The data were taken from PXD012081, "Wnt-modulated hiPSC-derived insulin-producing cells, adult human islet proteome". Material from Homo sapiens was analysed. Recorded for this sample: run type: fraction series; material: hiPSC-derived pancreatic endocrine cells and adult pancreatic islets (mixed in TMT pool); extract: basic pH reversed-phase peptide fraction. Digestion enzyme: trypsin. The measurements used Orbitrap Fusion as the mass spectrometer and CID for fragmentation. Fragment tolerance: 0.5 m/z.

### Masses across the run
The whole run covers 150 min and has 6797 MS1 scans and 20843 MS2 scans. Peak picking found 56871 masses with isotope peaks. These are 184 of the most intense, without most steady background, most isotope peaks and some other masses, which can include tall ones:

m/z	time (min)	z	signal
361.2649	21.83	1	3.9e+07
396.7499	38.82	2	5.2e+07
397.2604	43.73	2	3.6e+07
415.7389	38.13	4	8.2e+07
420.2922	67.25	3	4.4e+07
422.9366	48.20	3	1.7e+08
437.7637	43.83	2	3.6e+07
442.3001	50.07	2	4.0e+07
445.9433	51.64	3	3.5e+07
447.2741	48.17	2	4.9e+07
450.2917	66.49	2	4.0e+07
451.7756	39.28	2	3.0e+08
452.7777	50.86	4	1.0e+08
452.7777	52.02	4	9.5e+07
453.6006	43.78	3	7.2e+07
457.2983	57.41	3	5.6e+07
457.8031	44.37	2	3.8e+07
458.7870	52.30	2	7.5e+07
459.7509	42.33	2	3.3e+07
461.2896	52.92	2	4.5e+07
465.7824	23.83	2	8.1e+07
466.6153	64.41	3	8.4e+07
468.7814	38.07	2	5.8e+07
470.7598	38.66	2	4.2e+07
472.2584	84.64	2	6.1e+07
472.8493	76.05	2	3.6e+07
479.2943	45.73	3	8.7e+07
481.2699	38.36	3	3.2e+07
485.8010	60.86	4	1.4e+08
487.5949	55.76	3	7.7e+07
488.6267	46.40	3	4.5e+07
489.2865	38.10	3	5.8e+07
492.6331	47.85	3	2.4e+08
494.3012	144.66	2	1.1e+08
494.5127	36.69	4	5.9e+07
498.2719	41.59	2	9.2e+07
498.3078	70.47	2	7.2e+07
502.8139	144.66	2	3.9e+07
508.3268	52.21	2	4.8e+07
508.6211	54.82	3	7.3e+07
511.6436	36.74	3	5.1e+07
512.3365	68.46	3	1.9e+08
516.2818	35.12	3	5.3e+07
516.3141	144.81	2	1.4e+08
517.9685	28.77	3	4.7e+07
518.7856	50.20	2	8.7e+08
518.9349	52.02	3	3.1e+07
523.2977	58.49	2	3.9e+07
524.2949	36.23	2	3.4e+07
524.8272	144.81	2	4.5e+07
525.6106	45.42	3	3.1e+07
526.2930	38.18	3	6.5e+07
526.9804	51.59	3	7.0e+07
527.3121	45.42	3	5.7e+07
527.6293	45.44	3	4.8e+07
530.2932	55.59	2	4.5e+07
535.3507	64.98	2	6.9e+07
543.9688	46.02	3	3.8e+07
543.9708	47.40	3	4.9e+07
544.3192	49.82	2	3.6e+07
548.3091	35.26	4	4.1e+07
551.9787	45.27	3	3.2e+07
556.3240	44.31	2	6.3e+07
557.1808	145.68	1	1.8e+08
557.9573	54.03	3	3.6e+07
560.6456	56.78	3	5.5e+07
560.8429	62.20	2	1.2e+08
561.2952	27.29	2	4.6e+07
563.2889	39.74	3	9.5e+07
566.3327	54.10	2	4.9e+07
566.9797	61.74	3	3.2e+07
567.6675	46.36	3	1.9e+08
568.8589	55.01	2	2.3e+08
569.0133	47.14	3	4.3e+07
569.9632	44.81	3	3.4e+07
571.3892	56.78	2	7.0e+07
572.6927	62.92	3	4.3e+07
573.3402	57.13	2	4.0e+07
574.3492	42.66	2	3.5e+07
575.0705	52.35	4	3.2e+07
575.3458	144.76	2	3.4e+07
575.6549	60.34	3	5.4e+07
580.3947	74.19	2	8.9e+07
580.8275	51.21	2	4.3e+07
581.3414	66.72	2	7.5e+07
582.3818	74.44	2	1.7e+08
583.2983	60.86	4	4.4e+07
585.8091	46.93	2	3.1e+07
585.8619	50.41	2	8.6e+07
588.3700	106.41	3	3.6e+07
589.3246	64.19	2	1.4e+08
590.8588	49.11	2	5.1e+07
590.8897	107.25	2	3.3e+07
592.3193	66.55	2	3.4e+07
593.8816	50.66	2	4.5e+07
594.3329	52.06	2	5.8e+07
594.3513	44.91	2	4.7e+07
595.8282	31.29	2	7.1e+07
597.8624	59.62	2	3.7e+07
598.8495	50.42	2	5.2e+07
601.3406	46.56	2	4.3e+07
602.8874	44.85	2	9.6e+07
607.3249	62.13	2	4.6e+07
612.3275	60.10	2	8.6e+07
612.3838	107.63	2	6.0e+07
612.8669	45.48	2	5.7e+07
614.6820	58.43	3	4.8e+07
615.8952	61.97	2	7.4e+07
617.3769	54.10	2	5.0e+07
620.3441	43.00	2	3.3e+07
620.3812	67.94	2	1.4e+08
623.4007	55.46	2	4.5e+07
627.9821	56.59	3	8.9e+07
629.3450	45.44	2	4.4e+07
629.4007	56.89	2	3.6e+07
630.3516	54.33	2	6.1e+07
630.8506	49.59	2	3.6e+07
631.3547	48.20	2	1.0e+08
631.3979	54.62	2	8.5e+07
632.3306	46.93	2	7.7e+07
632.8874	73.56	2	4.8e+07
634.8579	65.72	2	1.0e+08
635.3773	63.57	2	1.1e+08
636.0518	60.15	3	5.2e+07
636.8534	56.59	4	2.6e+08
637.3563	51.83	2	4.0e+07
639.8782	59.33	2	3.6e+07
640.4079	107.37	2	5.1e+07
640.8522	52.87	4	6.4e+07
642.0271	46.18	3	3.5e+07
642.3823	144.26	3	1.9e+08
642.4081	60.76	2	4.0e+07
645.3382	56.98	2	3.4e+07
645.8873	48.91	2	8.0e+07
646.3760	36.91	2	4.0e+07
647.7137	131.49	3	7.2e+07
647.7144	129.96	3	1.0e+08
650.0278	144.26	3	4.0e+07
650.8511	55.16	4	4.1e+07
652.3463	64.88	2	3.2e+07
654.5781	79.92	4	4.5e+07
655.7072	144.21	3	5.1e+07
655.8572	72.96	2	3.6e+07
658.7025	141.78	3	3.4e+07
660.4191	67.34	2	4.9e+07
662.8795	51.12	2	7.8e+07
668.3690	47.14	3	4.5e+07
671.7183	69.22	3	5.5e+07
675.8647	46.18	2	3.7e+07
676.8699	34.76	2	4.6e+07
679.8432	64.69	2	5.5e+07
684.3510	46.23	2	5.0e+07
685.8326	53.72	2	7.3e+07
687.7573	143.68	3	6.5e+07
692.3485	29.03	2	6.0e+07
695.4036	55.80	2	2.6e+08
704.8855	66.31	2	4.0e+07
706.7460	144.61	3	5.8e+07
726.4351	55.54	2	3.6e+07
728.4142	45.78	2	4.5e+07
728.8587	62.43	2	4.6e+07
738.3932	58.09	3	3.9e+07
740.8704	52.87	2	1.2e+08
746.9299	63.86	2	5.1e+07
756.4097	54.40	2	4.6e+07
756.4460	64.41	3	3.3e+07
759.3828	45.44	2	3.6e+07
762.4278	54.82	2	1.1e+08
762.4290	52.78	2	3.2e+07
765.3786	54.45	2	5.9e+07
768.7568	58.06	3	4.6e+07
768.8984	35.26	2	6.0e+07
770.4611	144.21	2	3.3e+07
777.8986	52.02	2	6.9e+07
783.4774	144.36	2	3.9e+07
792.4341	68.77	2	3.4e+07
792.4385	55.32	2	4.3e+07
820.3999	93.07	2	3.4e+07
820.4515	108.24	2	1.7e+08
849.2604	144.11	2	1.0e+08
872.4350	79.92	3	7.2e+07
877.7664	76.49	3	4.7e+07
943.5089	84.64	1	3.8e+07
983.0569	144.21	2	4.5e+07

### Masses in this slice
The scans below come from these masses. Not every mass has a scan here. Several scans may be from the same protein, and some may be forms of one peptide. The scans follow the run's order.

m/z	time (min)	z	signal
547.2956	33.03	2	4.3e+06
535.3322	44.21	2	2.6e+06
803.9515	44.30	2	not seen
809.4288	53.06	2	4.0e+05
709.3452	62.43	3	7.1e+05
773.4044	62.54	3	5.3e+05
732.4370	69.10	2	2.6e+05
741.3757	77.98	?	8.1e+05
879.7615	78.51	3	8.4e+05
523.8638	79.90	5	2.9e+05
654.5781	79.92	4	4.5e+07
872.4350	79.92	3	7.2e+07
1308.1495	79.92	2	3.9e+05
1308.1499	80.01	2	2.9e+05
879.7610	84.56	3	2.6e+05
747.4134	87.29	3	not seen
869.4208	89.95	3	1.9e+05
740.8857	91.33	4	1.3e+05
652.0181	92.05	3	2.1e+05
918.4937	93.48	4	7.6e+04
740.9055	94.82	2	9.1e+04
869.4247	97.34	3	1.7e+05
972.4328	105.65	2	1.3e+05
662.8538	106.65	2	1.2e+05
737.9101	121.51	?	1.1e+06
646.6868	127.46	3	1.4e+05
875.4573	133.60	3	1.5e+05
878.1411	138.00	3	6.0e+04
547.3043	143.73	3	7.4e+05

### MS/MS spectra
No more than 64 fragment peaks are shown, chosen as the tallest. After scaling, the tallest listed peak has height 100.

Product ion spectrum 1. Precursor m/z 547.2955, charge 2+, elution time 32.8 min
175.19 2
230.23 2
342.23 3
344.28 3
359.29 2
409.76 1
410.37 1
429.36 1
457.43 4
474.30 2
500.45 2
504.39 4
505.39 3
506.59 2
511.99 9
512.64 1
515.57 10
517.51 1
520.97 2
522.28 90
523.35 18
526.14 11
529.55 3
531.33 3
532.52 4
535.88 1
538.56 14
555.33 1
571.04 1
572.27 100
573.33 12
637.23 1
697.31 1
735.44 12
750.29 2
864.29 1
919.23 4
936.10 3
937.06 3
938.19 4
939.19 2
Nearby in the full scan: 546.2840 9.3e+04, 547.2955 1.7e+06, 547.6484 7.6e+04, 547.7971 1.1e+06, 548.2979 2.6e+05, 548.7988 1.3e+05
Call: (tmt)-NLDYPSR 99%
Protein: Periplakin (PPL, O60437)
Marked peaks:
y1: 175.19
y3-NH3: 342.23
b1: 344.28
y3: 359.29
b2: 457.43
y4-H2O: 504.39
y4: 522.28
y4 isotope: 523.35
parent-H2O^2+: 538.56
b3: 572.27
b3 isotope: 573.33
b4: 735.44

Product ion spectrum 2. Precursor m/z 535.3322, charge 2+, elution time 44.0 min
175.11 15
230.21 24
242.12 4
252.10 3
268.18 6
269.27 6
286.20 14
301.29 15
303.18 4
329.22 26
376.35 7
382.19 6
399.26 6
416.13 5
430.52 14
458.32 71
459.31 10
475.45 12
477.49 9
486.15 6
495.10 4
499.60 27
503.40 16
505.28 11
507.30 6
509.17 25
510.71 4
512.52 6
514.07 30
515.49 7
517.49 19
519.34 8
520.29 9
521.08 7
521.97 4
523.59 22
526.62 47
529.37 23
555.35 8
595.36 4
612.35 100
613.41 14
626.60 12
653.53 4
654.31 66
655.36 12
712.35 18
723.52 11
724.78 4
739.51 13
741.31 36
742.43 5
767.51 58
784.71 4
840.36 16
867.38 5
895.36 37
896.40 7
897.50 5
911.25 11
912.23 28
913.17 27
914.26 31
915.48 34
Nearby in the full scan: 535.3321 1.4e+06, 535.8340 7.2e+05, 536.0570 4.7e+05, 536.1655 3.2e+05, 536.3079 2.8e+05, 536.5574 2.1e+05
Call: (tmt)-VEPVIQR 99%
Protein: DBH-like monooxygenase protein 1 (MOXD1, Q6UVY6)
Marked peaks:
y1: 175.11
y2-NH3: 286.20
a1: 301.29
y2: 303.18
b1: 329.22
y3-NH3: 399.26
y3: 416.13
b2: 458.32
b2 isotope: 459.31
parent-H2O^2+: 526.62
b3: 555.35
y5-NH3: 595.36
y5: 612.35
y5 isotope: 613.41
b4: 654.31
b4 isotope: 655.36
a5: 739.51
y6: 741.31
y6 isotope: 742.43
b5: 767.51

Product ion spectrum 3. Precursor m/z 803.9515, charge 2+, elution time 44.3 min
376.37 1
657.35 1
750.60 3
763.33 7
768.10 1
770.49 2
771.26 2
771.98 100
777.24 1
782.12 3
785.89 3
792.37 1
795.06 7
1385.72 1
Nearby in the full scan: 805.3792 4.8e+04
Call: (tmt)-NAQNLM(ox)QSVK(tmt) 75% / none of these 25%
Protein: Vinculin (VCL, P18206), if the peptide is right
Marked peaks:
y1: 376.37
b4: 657.35
b5: 770.49
parent-H2O^2+: 795.06

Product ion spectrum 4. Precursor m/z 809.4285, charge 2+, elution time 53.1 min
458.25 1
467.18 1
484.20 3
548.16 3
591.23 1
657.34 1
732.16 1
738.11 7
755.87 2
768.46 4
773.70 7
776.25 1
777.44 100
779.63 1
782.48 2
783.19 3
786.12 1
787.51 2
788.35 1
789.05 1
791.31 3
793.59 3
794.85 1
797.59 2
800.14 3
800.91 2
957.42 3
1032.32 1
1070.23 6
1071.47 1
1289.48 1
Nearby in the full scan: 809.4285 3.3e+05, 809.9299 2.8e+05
Call: (tmt)-VEQATQAIPM(ox)ER 90%
Protein: Amyloid beta precursor like protein 1 (APLP1, P51693)
Marked peaks:
b2: 458.25
y4: 548.16
b4: 657.34
b7: 957.42

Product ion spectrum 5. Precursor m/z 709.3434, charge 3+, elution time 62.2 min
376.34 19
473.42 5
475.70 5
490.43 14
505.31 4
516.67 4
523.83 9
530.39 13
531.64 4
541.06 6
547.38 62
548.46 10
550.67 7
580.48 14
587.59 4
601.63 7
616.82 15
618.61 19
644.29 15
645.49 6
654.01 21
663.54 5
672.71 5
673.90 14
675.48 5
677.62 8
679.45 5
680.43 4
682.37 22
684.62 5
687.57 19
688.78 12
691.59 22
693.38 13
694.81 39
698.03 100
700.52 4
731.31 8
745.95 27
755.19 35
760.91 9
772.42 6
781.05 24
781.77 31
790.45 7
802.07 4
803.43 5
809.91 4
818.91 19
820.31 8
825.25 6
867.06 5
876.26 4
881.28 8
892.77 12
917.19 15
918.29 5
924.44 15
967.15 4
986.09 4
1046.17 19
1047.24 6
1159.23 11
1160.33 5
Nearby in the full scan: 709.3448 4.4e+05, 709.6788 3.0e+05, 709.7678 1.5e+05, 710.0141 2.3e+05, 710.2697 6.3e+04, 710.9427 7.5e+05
Call: (tmt)-NNGESWELM(ox)DSAGNK(tmt) 99%
Protein: Periplakin (PPL, O60437)
Marked peaks:
y1: 376.34
y2-NH3: 473.42
y2: 490.43
b7^2+: 523.83
y3-NH3: 530.39
y8^2+: 541.06
y3: 547.38
y3 isotope: 548.46
b8^2+: 580.48
y4: 618.61
b4: 644.29
b9^2+: 654.01
y10^2+: 698.03
b5: 731.31
b11-H2O^2+: 745.95
b11^2+: 755.19
b12-H2O^2+: 781.77
b12^2+: 790.45
y6-NH3: 803.43
b13^2+: 818.91
y6: 820.31

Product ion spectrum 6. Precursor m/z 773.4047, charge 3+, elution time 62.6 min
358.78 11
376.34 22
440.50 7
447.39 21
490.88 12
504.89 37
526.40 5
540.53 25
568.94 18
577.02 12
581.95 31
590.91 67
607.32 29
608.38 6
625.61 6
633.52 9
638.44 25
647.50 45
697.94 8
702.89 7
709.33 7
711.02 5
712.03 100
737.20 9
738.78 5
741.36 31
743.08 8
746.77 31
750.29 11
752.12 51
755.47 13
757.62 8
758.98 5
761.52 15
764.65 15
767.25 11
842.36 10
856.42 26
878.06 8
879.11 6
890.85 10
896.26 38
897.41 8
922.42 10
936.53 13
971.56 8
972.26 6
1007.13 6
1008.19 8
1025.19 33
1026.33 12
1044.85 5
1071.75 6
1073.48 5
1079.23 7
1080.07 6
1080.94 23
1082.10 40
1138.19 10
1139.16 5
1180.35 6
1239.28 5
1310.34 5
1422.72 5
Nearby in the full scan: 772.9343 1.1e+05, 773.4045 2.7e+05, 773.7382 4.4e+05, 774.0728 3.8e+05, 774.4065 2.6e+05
Call: (tmt)-K(tmt)EYEATLEEC(cam)C(cam)AK(tmt) 99%
Protein: Albumin (ALB, P02769, Bos taurus), a common contaminant
Marked peaks:
b2^2+: 358.78
y1: 376.34
b3^2+: 440.50
y2: 447.39
b4^2+: 504.89
b5^2+: 540.53
b6-H2O^2+: 581.95
b6^2+: 590.91
y3: 607.32
y3 isotope: 608.38
b7-H2O^2+: 638.44
b7^2+: 647.50
b8-H2O^2+: 702.89
b8^2+: 712.03
y4-NH3: 750.29
y4: 767.25
b10^2+: 856.42
y5: 896.26
y5 isotope: 897.41
b11^2+: 936.53
b12^2+: 972.26
y6: 1025.19
y6 isotope: 1026.33
b8: 1422.72

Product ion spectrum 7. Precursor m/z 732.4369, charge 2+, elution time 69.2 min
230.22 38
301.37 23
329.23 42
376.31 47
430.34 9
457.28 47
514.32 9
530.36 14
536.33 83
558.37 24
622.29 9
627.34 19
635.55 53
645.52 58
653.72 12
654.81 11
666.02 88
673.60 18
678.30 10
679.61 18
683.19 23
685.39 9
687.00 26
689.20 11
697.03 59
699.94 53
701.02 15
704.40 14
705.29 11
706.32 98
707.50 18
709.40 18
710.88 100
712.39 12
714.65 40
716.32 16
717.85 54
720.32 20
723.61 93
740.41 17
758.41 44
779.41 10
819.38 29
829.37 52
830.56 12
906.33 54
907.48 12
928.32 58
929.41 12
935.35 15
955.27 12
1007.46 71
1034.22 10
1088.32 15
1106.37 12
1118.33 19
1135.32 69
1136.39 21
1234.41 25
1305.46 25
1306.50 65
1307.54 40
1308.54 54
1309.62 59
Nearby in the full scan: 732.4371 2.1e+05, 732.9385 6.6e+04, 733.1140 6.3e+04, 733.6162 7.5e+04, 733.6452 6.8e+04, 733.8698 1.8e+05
Call: (tmt)-VQTSIAVC(cam)K(tmt) 99%
Protein: Transcription termination factor 2 (TTF2, Q9UNY4)
Marked peaks:
a1: 301.37
b1: 329.23
y1: 376.31
b2: 457.28
a3: 530.36
y2: 536.33
b3: 558.37
b4-H2O: 627.34
y3: 635.55
b4: 645.52
y4: 706.32
y4 isotope: 707.50
parent-H2O^2+: 723.61
b5-H2O: 740.41
b5: 758.41
y5: 819.38
b6: 829.37
b6 isotope: 830.56
y6: 906.33
y6 isotope: 907.48
b7: 928.32
b7 isotope: 929.41
y7: 1007.46
y8: 1135.32
y8 isotope: 1136.39

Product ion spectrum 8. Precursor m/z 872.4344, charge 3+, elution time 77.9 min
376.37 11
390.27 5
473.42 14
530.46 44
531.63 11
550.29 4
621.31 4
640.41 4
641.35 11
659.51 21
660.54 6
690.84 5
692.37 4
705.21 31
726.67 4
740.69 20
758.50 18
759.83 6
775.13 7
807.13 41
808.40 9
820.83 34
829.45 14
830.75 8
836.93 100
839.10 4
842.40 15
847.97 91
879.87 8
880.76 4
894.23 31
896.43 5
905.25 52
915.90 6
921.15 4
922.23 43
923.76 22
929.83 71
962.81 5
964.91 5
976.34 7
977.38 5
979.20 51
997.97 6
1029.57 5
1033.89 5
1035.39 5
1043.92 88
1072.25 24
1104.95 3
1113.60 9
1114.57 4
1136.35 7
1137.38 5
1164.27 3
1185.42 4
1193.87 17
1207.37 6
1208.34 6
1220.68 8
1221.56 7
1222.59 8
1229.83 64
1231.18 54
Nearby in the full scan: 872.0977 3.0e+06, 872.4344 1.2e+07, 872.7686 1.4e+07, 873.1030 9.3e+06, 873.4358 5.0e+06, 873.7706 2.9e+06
Call: (tmt)-C(cam)C(cam)AADDK(tmt)EAC(cam)FAVEGPK(tmt) 99%
Protein: Albumin (ALB, P02769, Bos taurus), a common contaminant
Marked peaks:
y1: 376.37
b1: 390.27
y2: 473.42
y3: 530.46
y3 isotope: 531.63
b2: 550.29
b3: 621.31
b7^2+: 640.41
y4-H2O: 641.35
y4: 659.51
y4 isotope: 660.54
b4: 692.37
b8^2+: 705.21
b9^2+: 740.69
y5: 758.50
b10^2+: 820.83
y6: 829.45
y11^2+: 847.97
b11^2+: 894.23
y12^2+: 905.25
b6: 922.23
b12^2+: 929.83
y13^2+: 962.81
b13^2+: 979.20
y14^2+: 997.97
b14^2+: 1043.92
b15^2+: 1072.25
y16^2+: 1113.60

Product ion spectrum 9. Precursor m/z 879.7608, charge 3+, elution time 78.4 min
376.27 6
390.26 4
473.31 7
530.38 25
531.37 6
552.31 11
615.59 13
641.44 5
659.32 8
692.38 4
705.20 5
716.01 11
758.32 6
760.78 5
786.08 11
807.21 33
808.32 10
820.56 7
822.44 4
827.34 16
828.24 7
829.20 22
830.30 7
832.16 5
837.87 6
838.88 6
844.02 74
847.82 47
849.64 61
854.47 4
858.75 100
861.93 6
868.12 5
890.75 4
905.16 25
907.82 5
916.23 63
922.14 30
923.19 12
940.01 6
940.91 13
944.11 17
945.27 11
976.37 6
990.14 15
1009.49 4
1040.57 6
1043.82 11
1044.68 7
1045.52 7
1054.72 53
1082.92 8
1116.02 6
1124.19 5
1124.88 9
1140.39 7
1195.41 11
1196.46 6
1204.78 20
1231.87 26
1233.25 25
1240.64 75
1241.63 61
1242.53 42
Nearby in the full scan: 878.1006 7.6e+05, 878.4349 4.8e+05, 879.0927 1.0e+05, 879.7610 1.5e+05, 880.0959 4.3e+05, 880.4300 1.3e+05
Call: no peptide assigned

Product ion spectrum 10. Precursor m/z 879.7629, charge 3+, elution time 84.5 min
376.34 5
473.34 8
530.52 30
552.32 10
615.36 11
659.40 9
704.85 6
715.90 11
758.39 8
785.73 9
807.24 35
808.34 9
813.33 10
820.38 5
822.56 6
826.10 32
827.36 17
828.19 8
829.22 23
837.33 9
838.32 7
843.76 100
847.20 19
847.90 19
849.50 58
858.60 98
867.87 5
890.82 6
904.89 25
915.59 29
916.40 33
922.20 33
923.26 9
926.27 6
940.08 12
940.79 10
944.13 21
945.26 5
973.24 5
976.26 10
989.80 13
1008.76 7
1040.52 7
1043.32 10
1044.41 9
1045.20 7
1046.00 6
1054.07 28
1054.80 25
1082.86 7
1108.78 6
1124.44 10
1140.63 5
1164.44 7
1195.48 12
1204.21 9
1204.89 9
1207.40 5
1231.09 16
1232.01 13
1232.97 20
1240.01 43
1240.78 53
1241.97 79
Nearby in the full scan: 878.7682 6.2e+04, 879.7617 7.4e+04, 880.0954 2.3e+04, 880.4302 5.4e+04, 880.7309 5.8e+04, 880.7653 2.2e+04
Call: no peptide assigned

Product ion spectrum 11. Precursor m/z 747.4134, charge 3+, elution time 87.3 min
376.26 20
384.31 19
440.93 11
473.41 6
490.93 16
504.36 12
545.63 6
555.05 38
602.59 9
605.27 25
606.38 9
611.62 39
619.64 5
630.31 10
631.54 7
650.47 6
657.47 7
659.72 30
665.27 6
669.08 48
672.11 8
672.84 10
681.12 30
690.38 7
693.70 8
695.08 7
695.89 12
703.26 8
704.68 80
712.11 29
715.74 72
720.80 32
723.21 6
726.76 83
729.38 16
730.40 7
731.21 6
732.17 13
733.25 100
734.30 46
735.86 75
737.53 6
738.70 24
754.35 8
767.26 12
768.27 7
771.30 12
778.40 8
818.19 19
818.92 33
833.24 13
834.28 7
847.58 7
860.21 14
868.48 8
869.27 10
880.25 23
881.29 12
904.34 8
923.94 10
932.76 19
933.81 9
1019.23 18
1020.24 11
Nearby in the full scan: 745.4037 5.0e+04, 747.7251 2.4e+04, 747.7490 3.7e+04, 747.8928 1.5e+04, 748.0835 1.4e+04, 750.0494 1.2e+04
Call: (tmt)-VAHGALSDGAIDAVETQK(tmt) 99%
Protein: Germinal-center associated nuclear protein (MCM3AP, O60318)
Marked peaks:
y1: 376.26
b8^2+: 490.93
y2: 504.36
b10^2+: 555.05
y9^2+ or b11-H2O^2+: 602.59
y3: 605.27
y3 isotope: 606.38
b11^2+: 611.62
b5: 665.27
b12^2+: 669.08
b13^2+: 704.68
y12^2+: 732.17
b14^2+: 754.35
b6: 778.40
b15^2+: 818.92
y5: 833.24
y5 isotope: 834.28
b16^2+: 869.27
y6: 904.34
b17-H2O^2+: 923.94
b17^2+: 932.76

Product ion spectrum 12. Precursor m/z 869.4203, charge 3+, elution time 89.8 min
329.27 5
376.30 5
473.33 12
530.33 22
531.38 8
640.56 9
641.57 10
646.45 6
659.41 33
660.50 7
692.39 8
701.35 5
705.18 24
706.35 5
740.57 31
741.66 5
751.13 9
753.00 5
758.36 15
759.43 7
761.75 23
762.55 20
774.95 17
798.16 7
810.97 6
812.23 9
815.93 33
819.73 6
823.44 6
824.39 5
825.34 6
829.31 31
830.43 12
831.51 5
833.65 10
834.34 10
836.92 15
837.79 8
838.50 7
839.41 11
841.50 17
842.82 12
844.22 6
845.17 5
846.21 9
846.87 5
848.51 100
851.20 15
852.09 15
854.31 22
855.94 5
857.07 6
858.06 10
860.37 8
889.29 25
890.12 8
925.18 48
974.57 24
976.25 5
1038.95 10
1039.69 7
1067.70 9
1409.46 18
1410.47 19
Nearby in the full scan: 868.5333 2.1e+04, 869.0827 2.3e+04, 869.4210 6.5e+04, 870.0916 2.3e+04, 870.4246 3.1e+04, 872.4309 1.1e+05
Against scan 8, the neutral mass is about 9.04 Da lighter. Recurring here: scan 8's b8^2+, b9^2+, y1, y2, y3, y4, y5 and y6. Shifted by that mass, divided by the ion's charge: scan 8's b10^2+ to 815.93, b11^2+ to 889.29, b12^2+ to 925.18, b13^2+ to 974.57, b14^2+ to 1038.95.
Call: (tmt)-C(cam)C(cam)AADDK(tmt)EAC(triox)FAVEGPK(tmt) 90%
Protein: Albumin (ALB, P02769, Bos taurus), a common contaminant
Marked peaks:
y1: 376.30
y2: 473.33
y3: 530.33
y3 isotope: 531.38
b7^2+: 640.56
y4: 659.41
y4 isotope: 660.50
b4: 692.39
b8^2+: 705.18
b9^2+: 740.57
y5: 758.36
y5 isotope: 759.43
b10^2+: 815.93
y6: 829.31
y6 isotope: 830.43
y11^2+: 842.82
b11^2+: 889.29
b12^2+: 925.18
b13^2+: 974.57
b14^2+: 1038.95
b15^2+: 1067.70

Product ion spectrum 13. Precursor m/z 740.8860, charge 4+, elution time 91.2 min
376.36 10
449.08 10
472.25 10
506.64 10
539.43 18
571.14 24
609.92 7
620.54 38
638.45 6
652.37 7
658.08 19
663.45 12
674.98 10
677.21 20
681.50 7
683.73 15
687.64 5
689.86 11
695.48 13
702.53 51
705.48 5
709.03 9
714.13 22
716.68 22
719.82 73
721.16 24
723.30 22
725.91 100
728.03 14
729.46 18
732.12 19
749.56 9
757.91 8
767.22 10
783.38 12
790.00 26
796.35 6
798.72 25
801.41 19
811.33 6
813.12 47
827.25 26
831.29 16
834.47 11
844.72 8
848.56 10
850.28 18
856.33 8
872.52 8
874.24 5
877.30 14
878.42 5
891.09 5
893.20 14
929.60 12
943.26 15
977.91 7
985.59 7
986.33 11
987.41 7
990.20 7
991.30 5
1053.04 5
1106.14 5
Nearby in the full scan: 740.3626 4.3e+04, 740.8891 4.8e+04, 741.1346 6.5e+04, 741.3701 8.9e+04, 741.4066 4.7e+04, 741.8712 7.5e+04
Call: (tmt)-TSQN(deam)SELNNM(ox)QDLVEDYK(tmt)K(tmt) 35% / (tmt)-TSQNSELNN(deam)M(ox)QDLVEDYK(tmt)K(tmt) 15% / (tmt)-TSQNSELN(deam)NM(ox)QDLVEDYK(tmt)K(tmt) 5% / (tmt)-TSQ(deam)NSELNNM(ox)QDLVEDYK(tmt)K(tmt) 5% / none of these 40%
The site of the modification is ambiguous.
Protein: Keratin, type II cytoskeletal 2 epidermal (KRT2, P35908) (or a close relative), a common contaminant, if the peptide is right
Marked peaks, assuming the first:
y1: 376.36
y3^2+: 449.08
b9^2+: 609.92
y6^2+: 620.54
y7^2+: 677.21
y9^2+: 798.72
b6: 877.30
b6 isotope: 878.42
y12^2+: 986.33

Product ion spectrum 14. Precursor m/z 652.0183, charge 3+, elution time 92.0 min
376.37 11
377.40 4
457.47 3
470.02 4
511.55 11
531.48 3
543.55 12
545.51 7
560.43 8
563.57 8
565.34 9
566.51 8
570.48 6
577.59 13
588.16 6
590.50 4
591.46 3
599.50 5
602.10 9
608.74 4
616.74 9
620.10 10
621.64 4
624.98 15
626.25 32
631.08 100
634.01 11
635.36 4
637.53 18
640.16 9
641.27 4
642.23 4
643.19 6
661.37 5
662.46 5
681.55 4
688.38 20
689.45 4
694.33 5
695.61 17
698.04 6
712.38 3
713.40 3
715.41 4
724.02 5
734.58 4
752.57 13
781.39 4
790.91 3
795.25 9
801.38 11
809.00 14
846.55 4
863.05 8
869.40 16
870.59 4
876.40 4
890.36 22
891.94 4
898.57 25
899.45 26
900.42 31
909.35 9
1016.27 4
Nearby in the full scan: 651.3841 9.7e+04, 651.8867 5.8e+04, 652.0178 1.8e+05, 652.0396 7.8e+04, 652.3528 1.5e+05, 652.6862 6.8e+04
Call: (tmt)-LNLPSDM(ox)HIQGLQSR 99%
Protein: Carbonic anhydrase 12 (CA12, O43570)
Marked peaks:
y9^2+: 543.55
y5: 560.43
b3: 570.48
b8^2+: 577.59
b9-H2O^2+: 624.98
b9^2+: 634.01
y6: 688.38
y6 isotope: 689.45
b10^2+: 698.04
y7: 801.38
b6: 869.40
b6 isotope: 870.59
b14^2+: 890.36

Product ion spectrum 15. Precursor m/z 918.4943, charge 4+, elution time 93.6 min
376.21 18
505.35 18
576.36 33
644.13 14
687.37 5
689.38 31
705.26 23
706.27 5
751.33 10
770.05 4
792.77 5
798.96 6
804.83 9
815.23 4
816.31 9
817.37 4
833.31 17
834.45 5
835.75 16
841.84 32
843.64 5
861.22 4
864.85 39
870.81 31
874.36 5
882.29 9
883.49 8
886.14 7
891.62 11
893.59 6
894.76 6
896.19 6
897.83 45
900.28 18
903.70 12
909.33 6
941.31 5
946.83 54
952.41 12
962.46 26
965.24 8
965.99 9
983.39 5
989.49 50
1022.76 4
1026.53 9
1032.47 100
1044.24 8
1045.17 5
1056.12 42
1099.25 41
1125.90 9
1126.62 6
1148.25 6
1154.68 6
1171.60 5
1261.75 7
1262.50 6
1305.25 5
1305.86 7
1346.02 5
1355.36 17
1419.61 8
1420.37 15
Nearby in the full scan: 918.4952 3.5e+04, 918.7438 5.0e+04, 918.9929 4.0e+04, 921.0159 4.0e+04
Call: (tmt)-DK(tmt)LPSTEVK(tmt)EDSAYGSQSVEQEAEK(tmt) 99%
Protein: a variant or close relative of Nuclear factor NF-kappa-B p100 subunit (NFKB2, Q00653)
Marked peaks:
y1: 376.21
y2: 505.35
y3: 576.36
y4-H2O: 687.37
y4: 705.26
y4 isotope: 706.27
b14^3+: 751.33
y5-NH3: 816.31
y5-NH3 isotope: 817.37
y5: 833.31
y5 isotope: 834.45
b17^3+: 841.84
b9^2+: 843.64
y20^3+: 891.62
b20^3+: 946.83
y6: 962.46
b11^2+: 965.99
b21^3+: 989.49
b22^3+: 1032.47
b23^3+: 1056.12
b24^3+: 1099.25
b14^2+: 1125.90
b15^2+: 1154.68
b18^2+: 1305.86
b19^2+: 1355.36

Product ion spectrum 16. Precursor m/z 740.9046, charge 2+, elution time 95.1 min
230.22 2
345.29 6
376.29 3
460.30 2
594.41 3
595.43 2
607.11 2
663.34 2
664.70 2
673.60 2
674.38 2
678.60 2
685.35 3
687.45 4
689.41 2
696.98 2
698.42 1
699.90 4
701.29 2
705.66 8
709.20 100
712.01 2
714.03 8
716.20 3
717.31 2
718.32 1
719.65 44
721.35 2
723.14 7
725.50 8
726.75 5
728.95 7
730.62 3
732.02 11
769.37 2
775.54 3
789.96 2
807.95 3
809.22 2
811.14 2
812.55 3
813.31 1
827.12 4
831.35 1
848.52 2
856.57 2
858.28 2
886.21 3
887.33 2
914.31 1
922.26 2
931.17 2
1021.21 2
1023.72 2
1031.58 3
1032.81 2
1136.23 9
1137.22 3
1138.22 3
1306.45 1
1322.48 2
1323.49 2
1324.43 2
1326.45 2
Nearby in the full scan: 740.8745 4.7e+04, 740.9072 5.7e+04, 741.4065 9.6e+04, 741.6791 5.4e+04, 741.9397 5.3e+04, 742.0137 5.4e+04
Call: unidentified

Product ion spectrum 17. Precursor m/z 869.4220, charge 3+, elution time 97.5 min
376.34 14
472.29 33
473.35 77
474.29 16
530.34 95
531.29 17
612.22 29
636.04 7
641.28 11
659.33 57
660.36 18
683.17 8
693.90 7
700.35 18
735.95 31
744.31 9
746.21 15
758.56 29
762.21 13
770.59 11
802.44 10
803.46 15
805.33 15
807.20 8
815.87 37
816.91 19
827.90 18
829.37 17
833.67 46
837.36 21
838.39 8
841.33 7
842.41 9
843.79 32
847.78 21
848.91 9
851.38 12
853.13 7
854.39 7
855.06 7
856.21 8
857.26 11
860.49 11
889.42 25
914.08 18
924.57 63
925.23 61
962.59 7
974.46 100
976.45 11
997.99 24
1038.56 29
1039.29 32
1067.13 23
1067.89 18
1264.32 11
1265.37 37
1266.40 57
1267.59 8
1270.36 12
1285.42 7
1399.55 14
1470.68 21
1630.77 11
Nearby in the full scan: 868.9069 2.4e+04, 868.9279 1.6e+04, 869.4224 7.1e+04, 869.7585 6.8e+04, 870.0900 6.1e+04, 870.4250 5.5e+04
The same precursor as scan 12, but 8 min later. A modification may sit on another residue here, which would move the fragments between the two sites. The peaks in common include scan 12's b13^2+, b14^2+, y1, y2, y3, y4, y5 and y6.
Call: (tmt)-C(cam)C(triox)AADDK(tmt)EAC(cam)FAVEGPK(tmt) 90%
Protein: Albumin (ALB, P02769, Bos taurus), a common contaminant
Marked peaks:
y1: 376.34
y2: 473.35
y2 isotope: 474.29
y3: 530.34
y3 isotope: 531.29
b3: 612.22
y4: 659.33
y4 isotope: 660.36
b4: 683.17
b8^2+: 700.35
b9^2+: 735.95
y5: 758.56
b10^2+: 815.87
y6: 829.37
y11^2+: 847.78
b11^2+: 889.42
b12^2+: 925.23
y13^2+: 962.59
b13^2+: 974.46
y7: 976.45
y14^2+: 997.99
b14^2+: 1039.29
b8: 1399.55
b9: 1470.68
b10: 1630.77

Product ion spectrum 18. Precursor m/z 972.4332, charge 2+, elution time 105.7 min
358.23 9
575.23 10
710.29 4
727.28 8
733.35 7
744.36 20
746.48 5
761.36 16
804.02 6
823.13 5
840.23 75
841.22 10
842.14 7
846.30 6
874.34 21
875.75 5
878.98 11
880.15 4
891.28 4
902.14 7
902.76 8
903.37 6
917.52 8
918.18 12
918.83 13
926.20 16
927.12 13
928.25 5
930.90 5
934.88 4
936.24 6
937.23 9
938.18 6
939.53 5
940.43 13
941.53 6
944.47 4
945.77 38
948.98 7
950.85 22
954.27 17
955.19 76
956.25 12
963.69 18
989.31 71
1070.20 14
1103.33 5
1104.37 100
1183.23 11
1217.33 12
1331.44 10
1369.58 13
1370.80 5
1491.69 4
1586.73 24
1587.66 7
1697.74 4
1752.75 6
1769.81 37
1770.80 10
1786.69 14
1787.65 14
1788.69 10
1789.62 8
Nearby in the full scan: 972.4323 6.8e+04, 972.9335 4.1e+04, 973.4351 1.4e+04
Call: (tmt)-QGC(cam)WLDDINC(cam)YDR 99%
Protein: Activin receptor type-2A (ACVR2A, P27037)
Marked peaks:
b1: 358.23
b3: 575.23
y5-NH3: 710.29
y5: 727.28
a4: 733.35
b4-NH3: 744.36
b4: 761.36
y6-NH3: 823.13
y6: 840.23
y6 isotope: 841.22
a5: 846.30
b5: 874.34
y7-H2O: 937.23
y7: 955.19
y7 isotope: 956.25
b6: 989.31
y8: 1070.20
b7: 1104.37
y9: 1183.23
b8: 1217.33
b9: 1331.44
y10: 1369.58
b10: 1491.69
y12: 1586.73
y12 isotope: 1587.66
b12-NH3: 1752.75
b12: 1769.81
b12 isotope: 1770.80

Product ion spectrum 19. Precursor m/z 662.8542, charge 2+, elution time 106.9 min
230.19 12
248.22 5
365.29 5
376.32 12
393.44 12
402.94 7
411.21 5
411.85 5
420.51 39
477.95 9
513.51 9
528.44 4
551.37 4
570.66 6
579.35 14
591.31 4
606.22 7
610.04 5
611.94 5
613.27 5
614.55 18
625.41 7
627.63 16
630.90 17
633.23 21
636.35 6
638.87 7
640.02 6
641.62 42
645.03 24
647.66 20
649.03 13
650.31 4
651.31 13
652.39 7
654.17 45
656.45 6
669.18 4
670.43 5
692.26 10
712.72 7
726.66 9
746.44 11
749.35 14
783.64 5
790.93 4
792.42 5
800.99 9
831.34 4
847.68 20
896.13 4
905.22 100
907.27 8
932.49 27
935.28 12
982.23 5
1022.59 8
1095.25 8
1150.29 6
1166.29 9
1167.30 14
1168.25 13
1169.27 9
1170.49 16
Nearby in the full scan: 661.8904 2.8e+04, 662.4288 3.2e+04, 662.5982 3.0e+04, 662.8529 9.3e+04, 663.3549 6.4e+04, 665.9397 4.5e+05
Call: (tmt)-YWLGWSQR 99%
Protein: DBH-like monooxygenase protein 1 (MOXD1, Q6UVY6)
Marked peaks:
a1: 365.29
b1: 393.44
a2: 551.37
b2: 579.35
y5: 633.23
parent-H2O^2+: 654.17
b3: 692.26
y6: 746.44
b4: 749.35
y7: 932.49
b5: 935.28
b6: 1022.59

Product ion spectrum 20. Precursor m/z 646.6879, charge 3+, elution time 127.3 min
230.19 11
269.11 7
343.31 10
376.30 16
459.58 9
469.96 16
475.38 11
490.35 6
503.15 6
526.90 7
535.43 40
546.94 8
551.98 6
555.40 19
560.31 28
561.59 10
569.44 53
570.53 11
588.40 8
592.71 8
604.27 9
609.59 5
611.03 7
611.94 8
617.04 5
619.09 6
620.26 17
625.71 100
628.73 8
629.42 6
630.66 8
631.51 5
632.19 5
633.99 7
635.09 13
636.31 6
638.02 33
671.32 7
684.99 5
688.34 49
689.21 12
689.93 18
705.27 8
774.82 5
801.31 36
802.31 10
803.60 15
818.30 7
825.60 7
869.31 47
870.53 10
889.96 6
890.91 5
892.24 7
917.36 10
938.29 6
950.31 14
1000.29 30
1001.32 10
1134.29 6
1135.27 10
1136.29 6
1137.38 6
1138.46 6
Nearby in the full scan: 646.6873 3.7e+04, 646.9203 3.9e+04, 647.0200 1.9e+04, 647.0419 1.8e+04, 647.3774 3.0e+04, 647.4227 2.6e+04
Compared with scan 14, this peptide measures about 15.99 Da lighter. The peaks in common include scan 14's b6, y5, y6 and y7. Shifted by that mass, divided by the ion's charge: that scan's b8^2+ to 569.44, b9^2+ to 625.71, b10^2+ to 689.93, y9^2+ to 535.43.
Call: (tmt)-LNLPSDMHIQGLQSR 99%
Protein: Carbonic anhydrase 12 (CA12, O43570)
Marked peaks:
b1: 343.31
y8^2+: 469.96
y4: 503.15
y9^2+: 535.43
y5: 560.31
b8^2+: 569.44
y10^2+: 592.71
b9^2+: 625.71
y6-NH3: 671.32
y12^2+: 684.99
y6: 688.34
y6 isotope: 689.21
b10^2+: 689.93
b12^2+: 774.82
y7: 801.31
y7 isotope: 802.31
b6: 869.31
y8: 938.29
b7: 1000.29
b7 isotope: 1001.32

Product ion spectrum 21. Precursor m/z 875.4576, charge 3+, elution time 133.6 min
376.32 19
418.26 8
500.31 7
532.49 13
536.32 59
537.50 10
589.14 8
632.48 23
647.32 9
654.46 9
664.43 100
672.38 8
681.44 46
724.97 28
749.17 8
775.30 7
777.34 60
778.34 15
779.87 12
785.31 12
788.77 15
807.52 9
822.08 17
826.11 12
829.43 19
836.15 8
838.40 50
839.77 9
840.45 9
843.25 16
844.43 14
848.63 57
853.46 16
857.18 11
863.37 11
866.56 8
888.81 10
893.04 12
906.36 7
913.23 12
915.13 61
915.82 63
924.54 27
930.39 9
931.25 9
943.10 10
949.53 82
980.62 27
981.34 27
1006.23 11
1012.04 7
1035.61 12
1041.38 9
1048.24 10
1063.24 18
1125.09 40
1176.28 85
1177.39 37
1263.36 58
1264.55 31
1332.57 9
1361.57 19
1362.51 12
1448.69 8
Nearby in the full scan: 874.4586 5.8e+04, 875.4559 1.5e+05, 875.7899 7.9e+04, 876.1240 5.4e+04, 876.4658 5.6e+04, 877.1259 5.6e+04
Call: (tmt)-SESTDSLGGLSPSEVTAIQC(cam)K(tmt) 99%
Protein: Germinal-center associated nuclear protein (MCM3AP, O60318)
Marked peaks:
y1: 376.32
a2: 418.26
y2: 536.32
y2 isotope: 537.50
b11^2+: 632.48
y3-NH3: 647.32
y3: 664.43
y10^2+: 681.44
y11^2+: 724.97
b5: 749.17
y4: 777.34
y4 isotope: 778.34
b14-H2O^2+: 779.87
b14^2+: 788.77
b15-H2O^2+ or y14-H2O^2+: 829.43
b6: 836.15
y14^2+ or b15^2+: 838.40
y5: 848.63
b16^2+: 888.81
b17^2+: 924.54
y6: 949.53
b18^2+: 981.34
b8: 1006.23
b9: 1063.24
b20^2+: 1125.09
b10: 1176.28
b11: 1263.36
y10: 1361.57
y10 isotope: 1362.51
y11: 1448.69

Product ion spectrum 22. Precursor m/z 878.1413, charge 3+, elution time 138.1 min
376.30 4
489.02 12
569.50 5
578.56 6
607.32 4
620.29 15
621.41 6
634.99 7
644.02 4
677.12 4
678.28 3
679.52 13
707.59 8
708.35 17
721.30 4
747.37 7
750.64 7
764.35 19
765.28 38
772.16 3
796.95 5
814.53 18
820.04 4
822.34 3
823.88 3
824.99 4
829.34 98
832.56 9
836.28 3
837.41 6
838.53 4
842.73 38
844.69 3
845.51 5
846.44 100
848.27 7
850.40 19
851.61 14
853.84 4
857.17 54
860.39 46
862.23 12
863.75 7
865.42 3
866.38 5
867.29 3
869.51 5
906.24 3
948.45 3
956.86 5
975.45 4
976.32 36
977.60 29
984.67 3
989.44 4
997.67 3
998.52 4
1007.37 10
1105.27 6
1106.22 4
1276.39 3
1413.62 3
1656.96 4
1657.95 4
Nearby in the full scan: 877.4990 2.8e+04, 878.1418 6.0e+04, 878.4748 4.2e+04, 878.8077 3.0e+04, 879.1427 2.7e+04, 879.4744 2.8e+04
Call: (tmt)-VAHM(ox)VDSSTLAGLEPGTTPFK(tmt) 99%
Protein: Transmembrane protein 132E (TMEM132E, Q6IEE7)
Marked peaks:
y1: 376.30
y7^2+: 489.02
y3: 620.29
y3 isotope: 621.41
b10^2+: 644.02
b11^2+: 679.52
b12^2+: 708.35
b13^2+: 764.35
y5: 822.34
b14^2+: 829.34
b16^2+: 906.24
y7: 976.32
b18^2+: 1007.37
b14: 1656.96
b14 isotope: 1657.95

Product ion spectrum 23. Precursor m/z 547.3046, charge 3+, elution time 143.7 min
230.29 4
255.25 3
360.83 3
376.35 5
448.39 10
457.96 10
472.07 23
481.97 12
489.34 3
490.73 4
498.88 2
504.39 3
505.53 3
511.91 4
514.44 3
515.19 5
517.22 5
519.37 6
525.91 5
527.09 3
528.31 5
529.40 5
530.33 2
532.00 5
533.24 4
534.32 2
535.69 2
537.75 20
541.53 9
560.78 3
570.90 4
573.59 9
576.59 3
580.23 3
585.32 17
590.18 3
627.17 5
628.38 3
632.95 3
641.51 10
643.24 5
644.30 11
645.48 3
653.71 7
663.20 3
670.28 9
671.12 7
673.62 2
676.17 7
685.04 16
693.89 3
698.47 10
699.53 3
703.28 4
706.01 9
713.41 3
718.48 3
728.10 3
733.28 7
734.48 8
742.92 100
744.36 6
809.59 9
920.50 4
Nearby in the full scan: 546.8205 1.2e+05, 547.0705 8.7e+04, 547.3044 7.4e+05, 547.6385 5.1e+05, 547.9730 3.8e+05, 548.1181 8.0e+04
Call: (tmt)-ASGQAFELILSPR with a sodium ion in place of a proton (+21.982 Da); the site is not settled 90%
Protein: Stathmin (STMN1, P16949)
Marked peaks:
y4 or b7^2+: 472.07
y8^2+: 498.88
parent-H2O^3+: 541.53
y5: 585.32
b10^2+: 641.51
b5: 644.30
b5 isotope: 645.48
y12^2+: 670.28
b11^2+: 685.04
y6: 698.47
y6 isotope: 699.53

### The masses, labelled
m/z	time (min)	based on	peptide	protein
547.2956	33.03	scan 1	(tmt)-NLDYPSR	PPL
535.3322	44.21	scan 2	(tmt)-VEPVIQR	MOXD1
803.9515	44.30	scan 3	(tmt)-NAQNLM(ox)QSVK(tmt) (uncertain)	VCL, if the peptide is right
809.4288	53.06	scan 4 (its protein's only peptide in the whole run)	(tmt)-VEQATQAIPM(ox)ER	APLP1 (rests on one peptide)
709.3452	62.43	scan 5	(tmt)-NNGESWELM(ox)DSAGNK(tmt)	PPL
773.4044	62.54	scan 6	(tmt)-K(tmt)EYEATLEEC(cam)C(cam)AK(tmt)	ALB of Bos taurus, a contaminant
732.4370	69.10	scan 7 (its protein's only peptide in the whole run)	(tmt)-VQTSIAVC(cam)K(tmt)	TTF2 (rests on one peptide)
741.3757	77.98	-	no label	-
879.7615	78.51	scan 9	no label	-
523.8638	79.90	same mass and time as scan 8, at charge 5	(tmt)-C(cam)C(cam)AADDK(tmt)EAC(cam)FAVEGPK(tmt)	ALB of Bos taurus, a contaminant
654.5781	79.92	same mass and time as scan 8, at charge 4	(tmt)-C(cam)C(cam)AADDK(tmt)EAC(cam)FAVEGPK(tmt)	ALB of Bos taurus, a contaminant
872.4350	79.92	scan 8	(tmt)-C(cam)C(cam)AADDK(tmt)EAC(cam)FAVEGPK(tmt)	ALB of Bos taurus, a contaminant
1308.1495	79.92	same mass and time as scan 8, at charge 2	(tmt)-C(cam)C(cam)AADDK(tmt)EAC(cam)FAVEGPK(tmt)	ALB of Bos taurus, a contaminant
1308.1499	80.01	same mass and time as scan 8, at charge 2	(tmt)-C(cam)C(cam)AADDK(tmt)EAC(cam)FAVEGPK(tmt)	ALB of Bos taurus, a contaminant
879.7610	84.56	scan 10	no label	-
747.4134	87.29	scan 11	(tmt)-VAHGALSDGAIDAVETQK(tmt)	MCM3AP
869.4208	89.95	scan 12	(tmt)-C(cam)C(cam)AADDK(tmt)EAC(triox)FAVEGPK(tmt)	ALB of Bos taurus, a contaminant
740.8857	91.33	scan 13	(tmt)-TSQN(deam)SELNNM(ox)QDLVEDYK(tmt)K(tmt) (only a guess)	KRT2 (or a close relative), a contaminant, if the peptide is right
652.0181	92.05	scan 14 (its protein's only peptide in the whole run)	(tmt)-LNLPSDM(ox)HIQGLQSR	CA12 (rests on one peptide)
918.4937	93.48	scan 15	(tmt)-DK(tmt)LPSTEVK(tmt)EDSAYGSQSVEQEAEK(tmt)	a variant or close relative of NFKB2
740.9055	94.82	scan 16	no label	-
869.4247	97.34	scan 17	(tmt)-C(cam)C(triox)AADDK(tmt)EAC(cam)FAVEGPK(tmt)	ALB of Bos taurus, a contaminant
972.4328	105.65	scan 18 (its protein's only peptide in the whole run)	(tmt)-QGC(cam)WLDDINC(cam)YDR	ACVR2A (rests on one peptide)
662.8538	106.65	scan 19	(tmt)-YWLGWSQR	MOXD1
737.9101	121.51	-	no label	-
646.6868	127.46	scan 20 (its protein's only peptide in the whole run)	(tmt)-LNLPSDMHIQGLQSR	CA12 (rests on one peptide)
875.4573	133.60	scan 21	(tmt)-SESTDSLGGLSPSEVTAIQC(cam)K(tmt)	MCM3AP
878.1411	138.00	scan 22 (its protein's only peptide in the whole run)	(tmt)-VAHM(ox)VDSSTLAGLEPGTTPFK(tmt)	TMEM132E (rests on one peptide)
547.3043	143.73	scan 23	(tmt)-ASGQAFELILSPR with a sodium ion in place of a proton (+21.982 Da) (unlocalised)	STMN1

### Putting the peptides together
- Scans 1 and 5: 2 peptides of Periplakin (PPL, O60437). These scans cover residues 245-251 and 428-442 of its 1756 residues.
- Scans 2 and 19: 2 peptides of DBH-like monooxygenase protein 1 (MOXD1, Q6UVY6). These scans cover residues 37-44 and 222-228 of its 613 residues.
- Scans 6, 8, 12 and 17: 2 peptides of Albumin (ALB, P02769, Bos taurus), a common contaminant. These scans cover residues 374-386 and 581-597 of its 607 residues.
- Scans 11 and 21: 2 peptides of Germinal-center associated nuclear protein (MCM3AP, O60318). These scans cover residues 420-440 and 1431-1448 of its 1980 residues.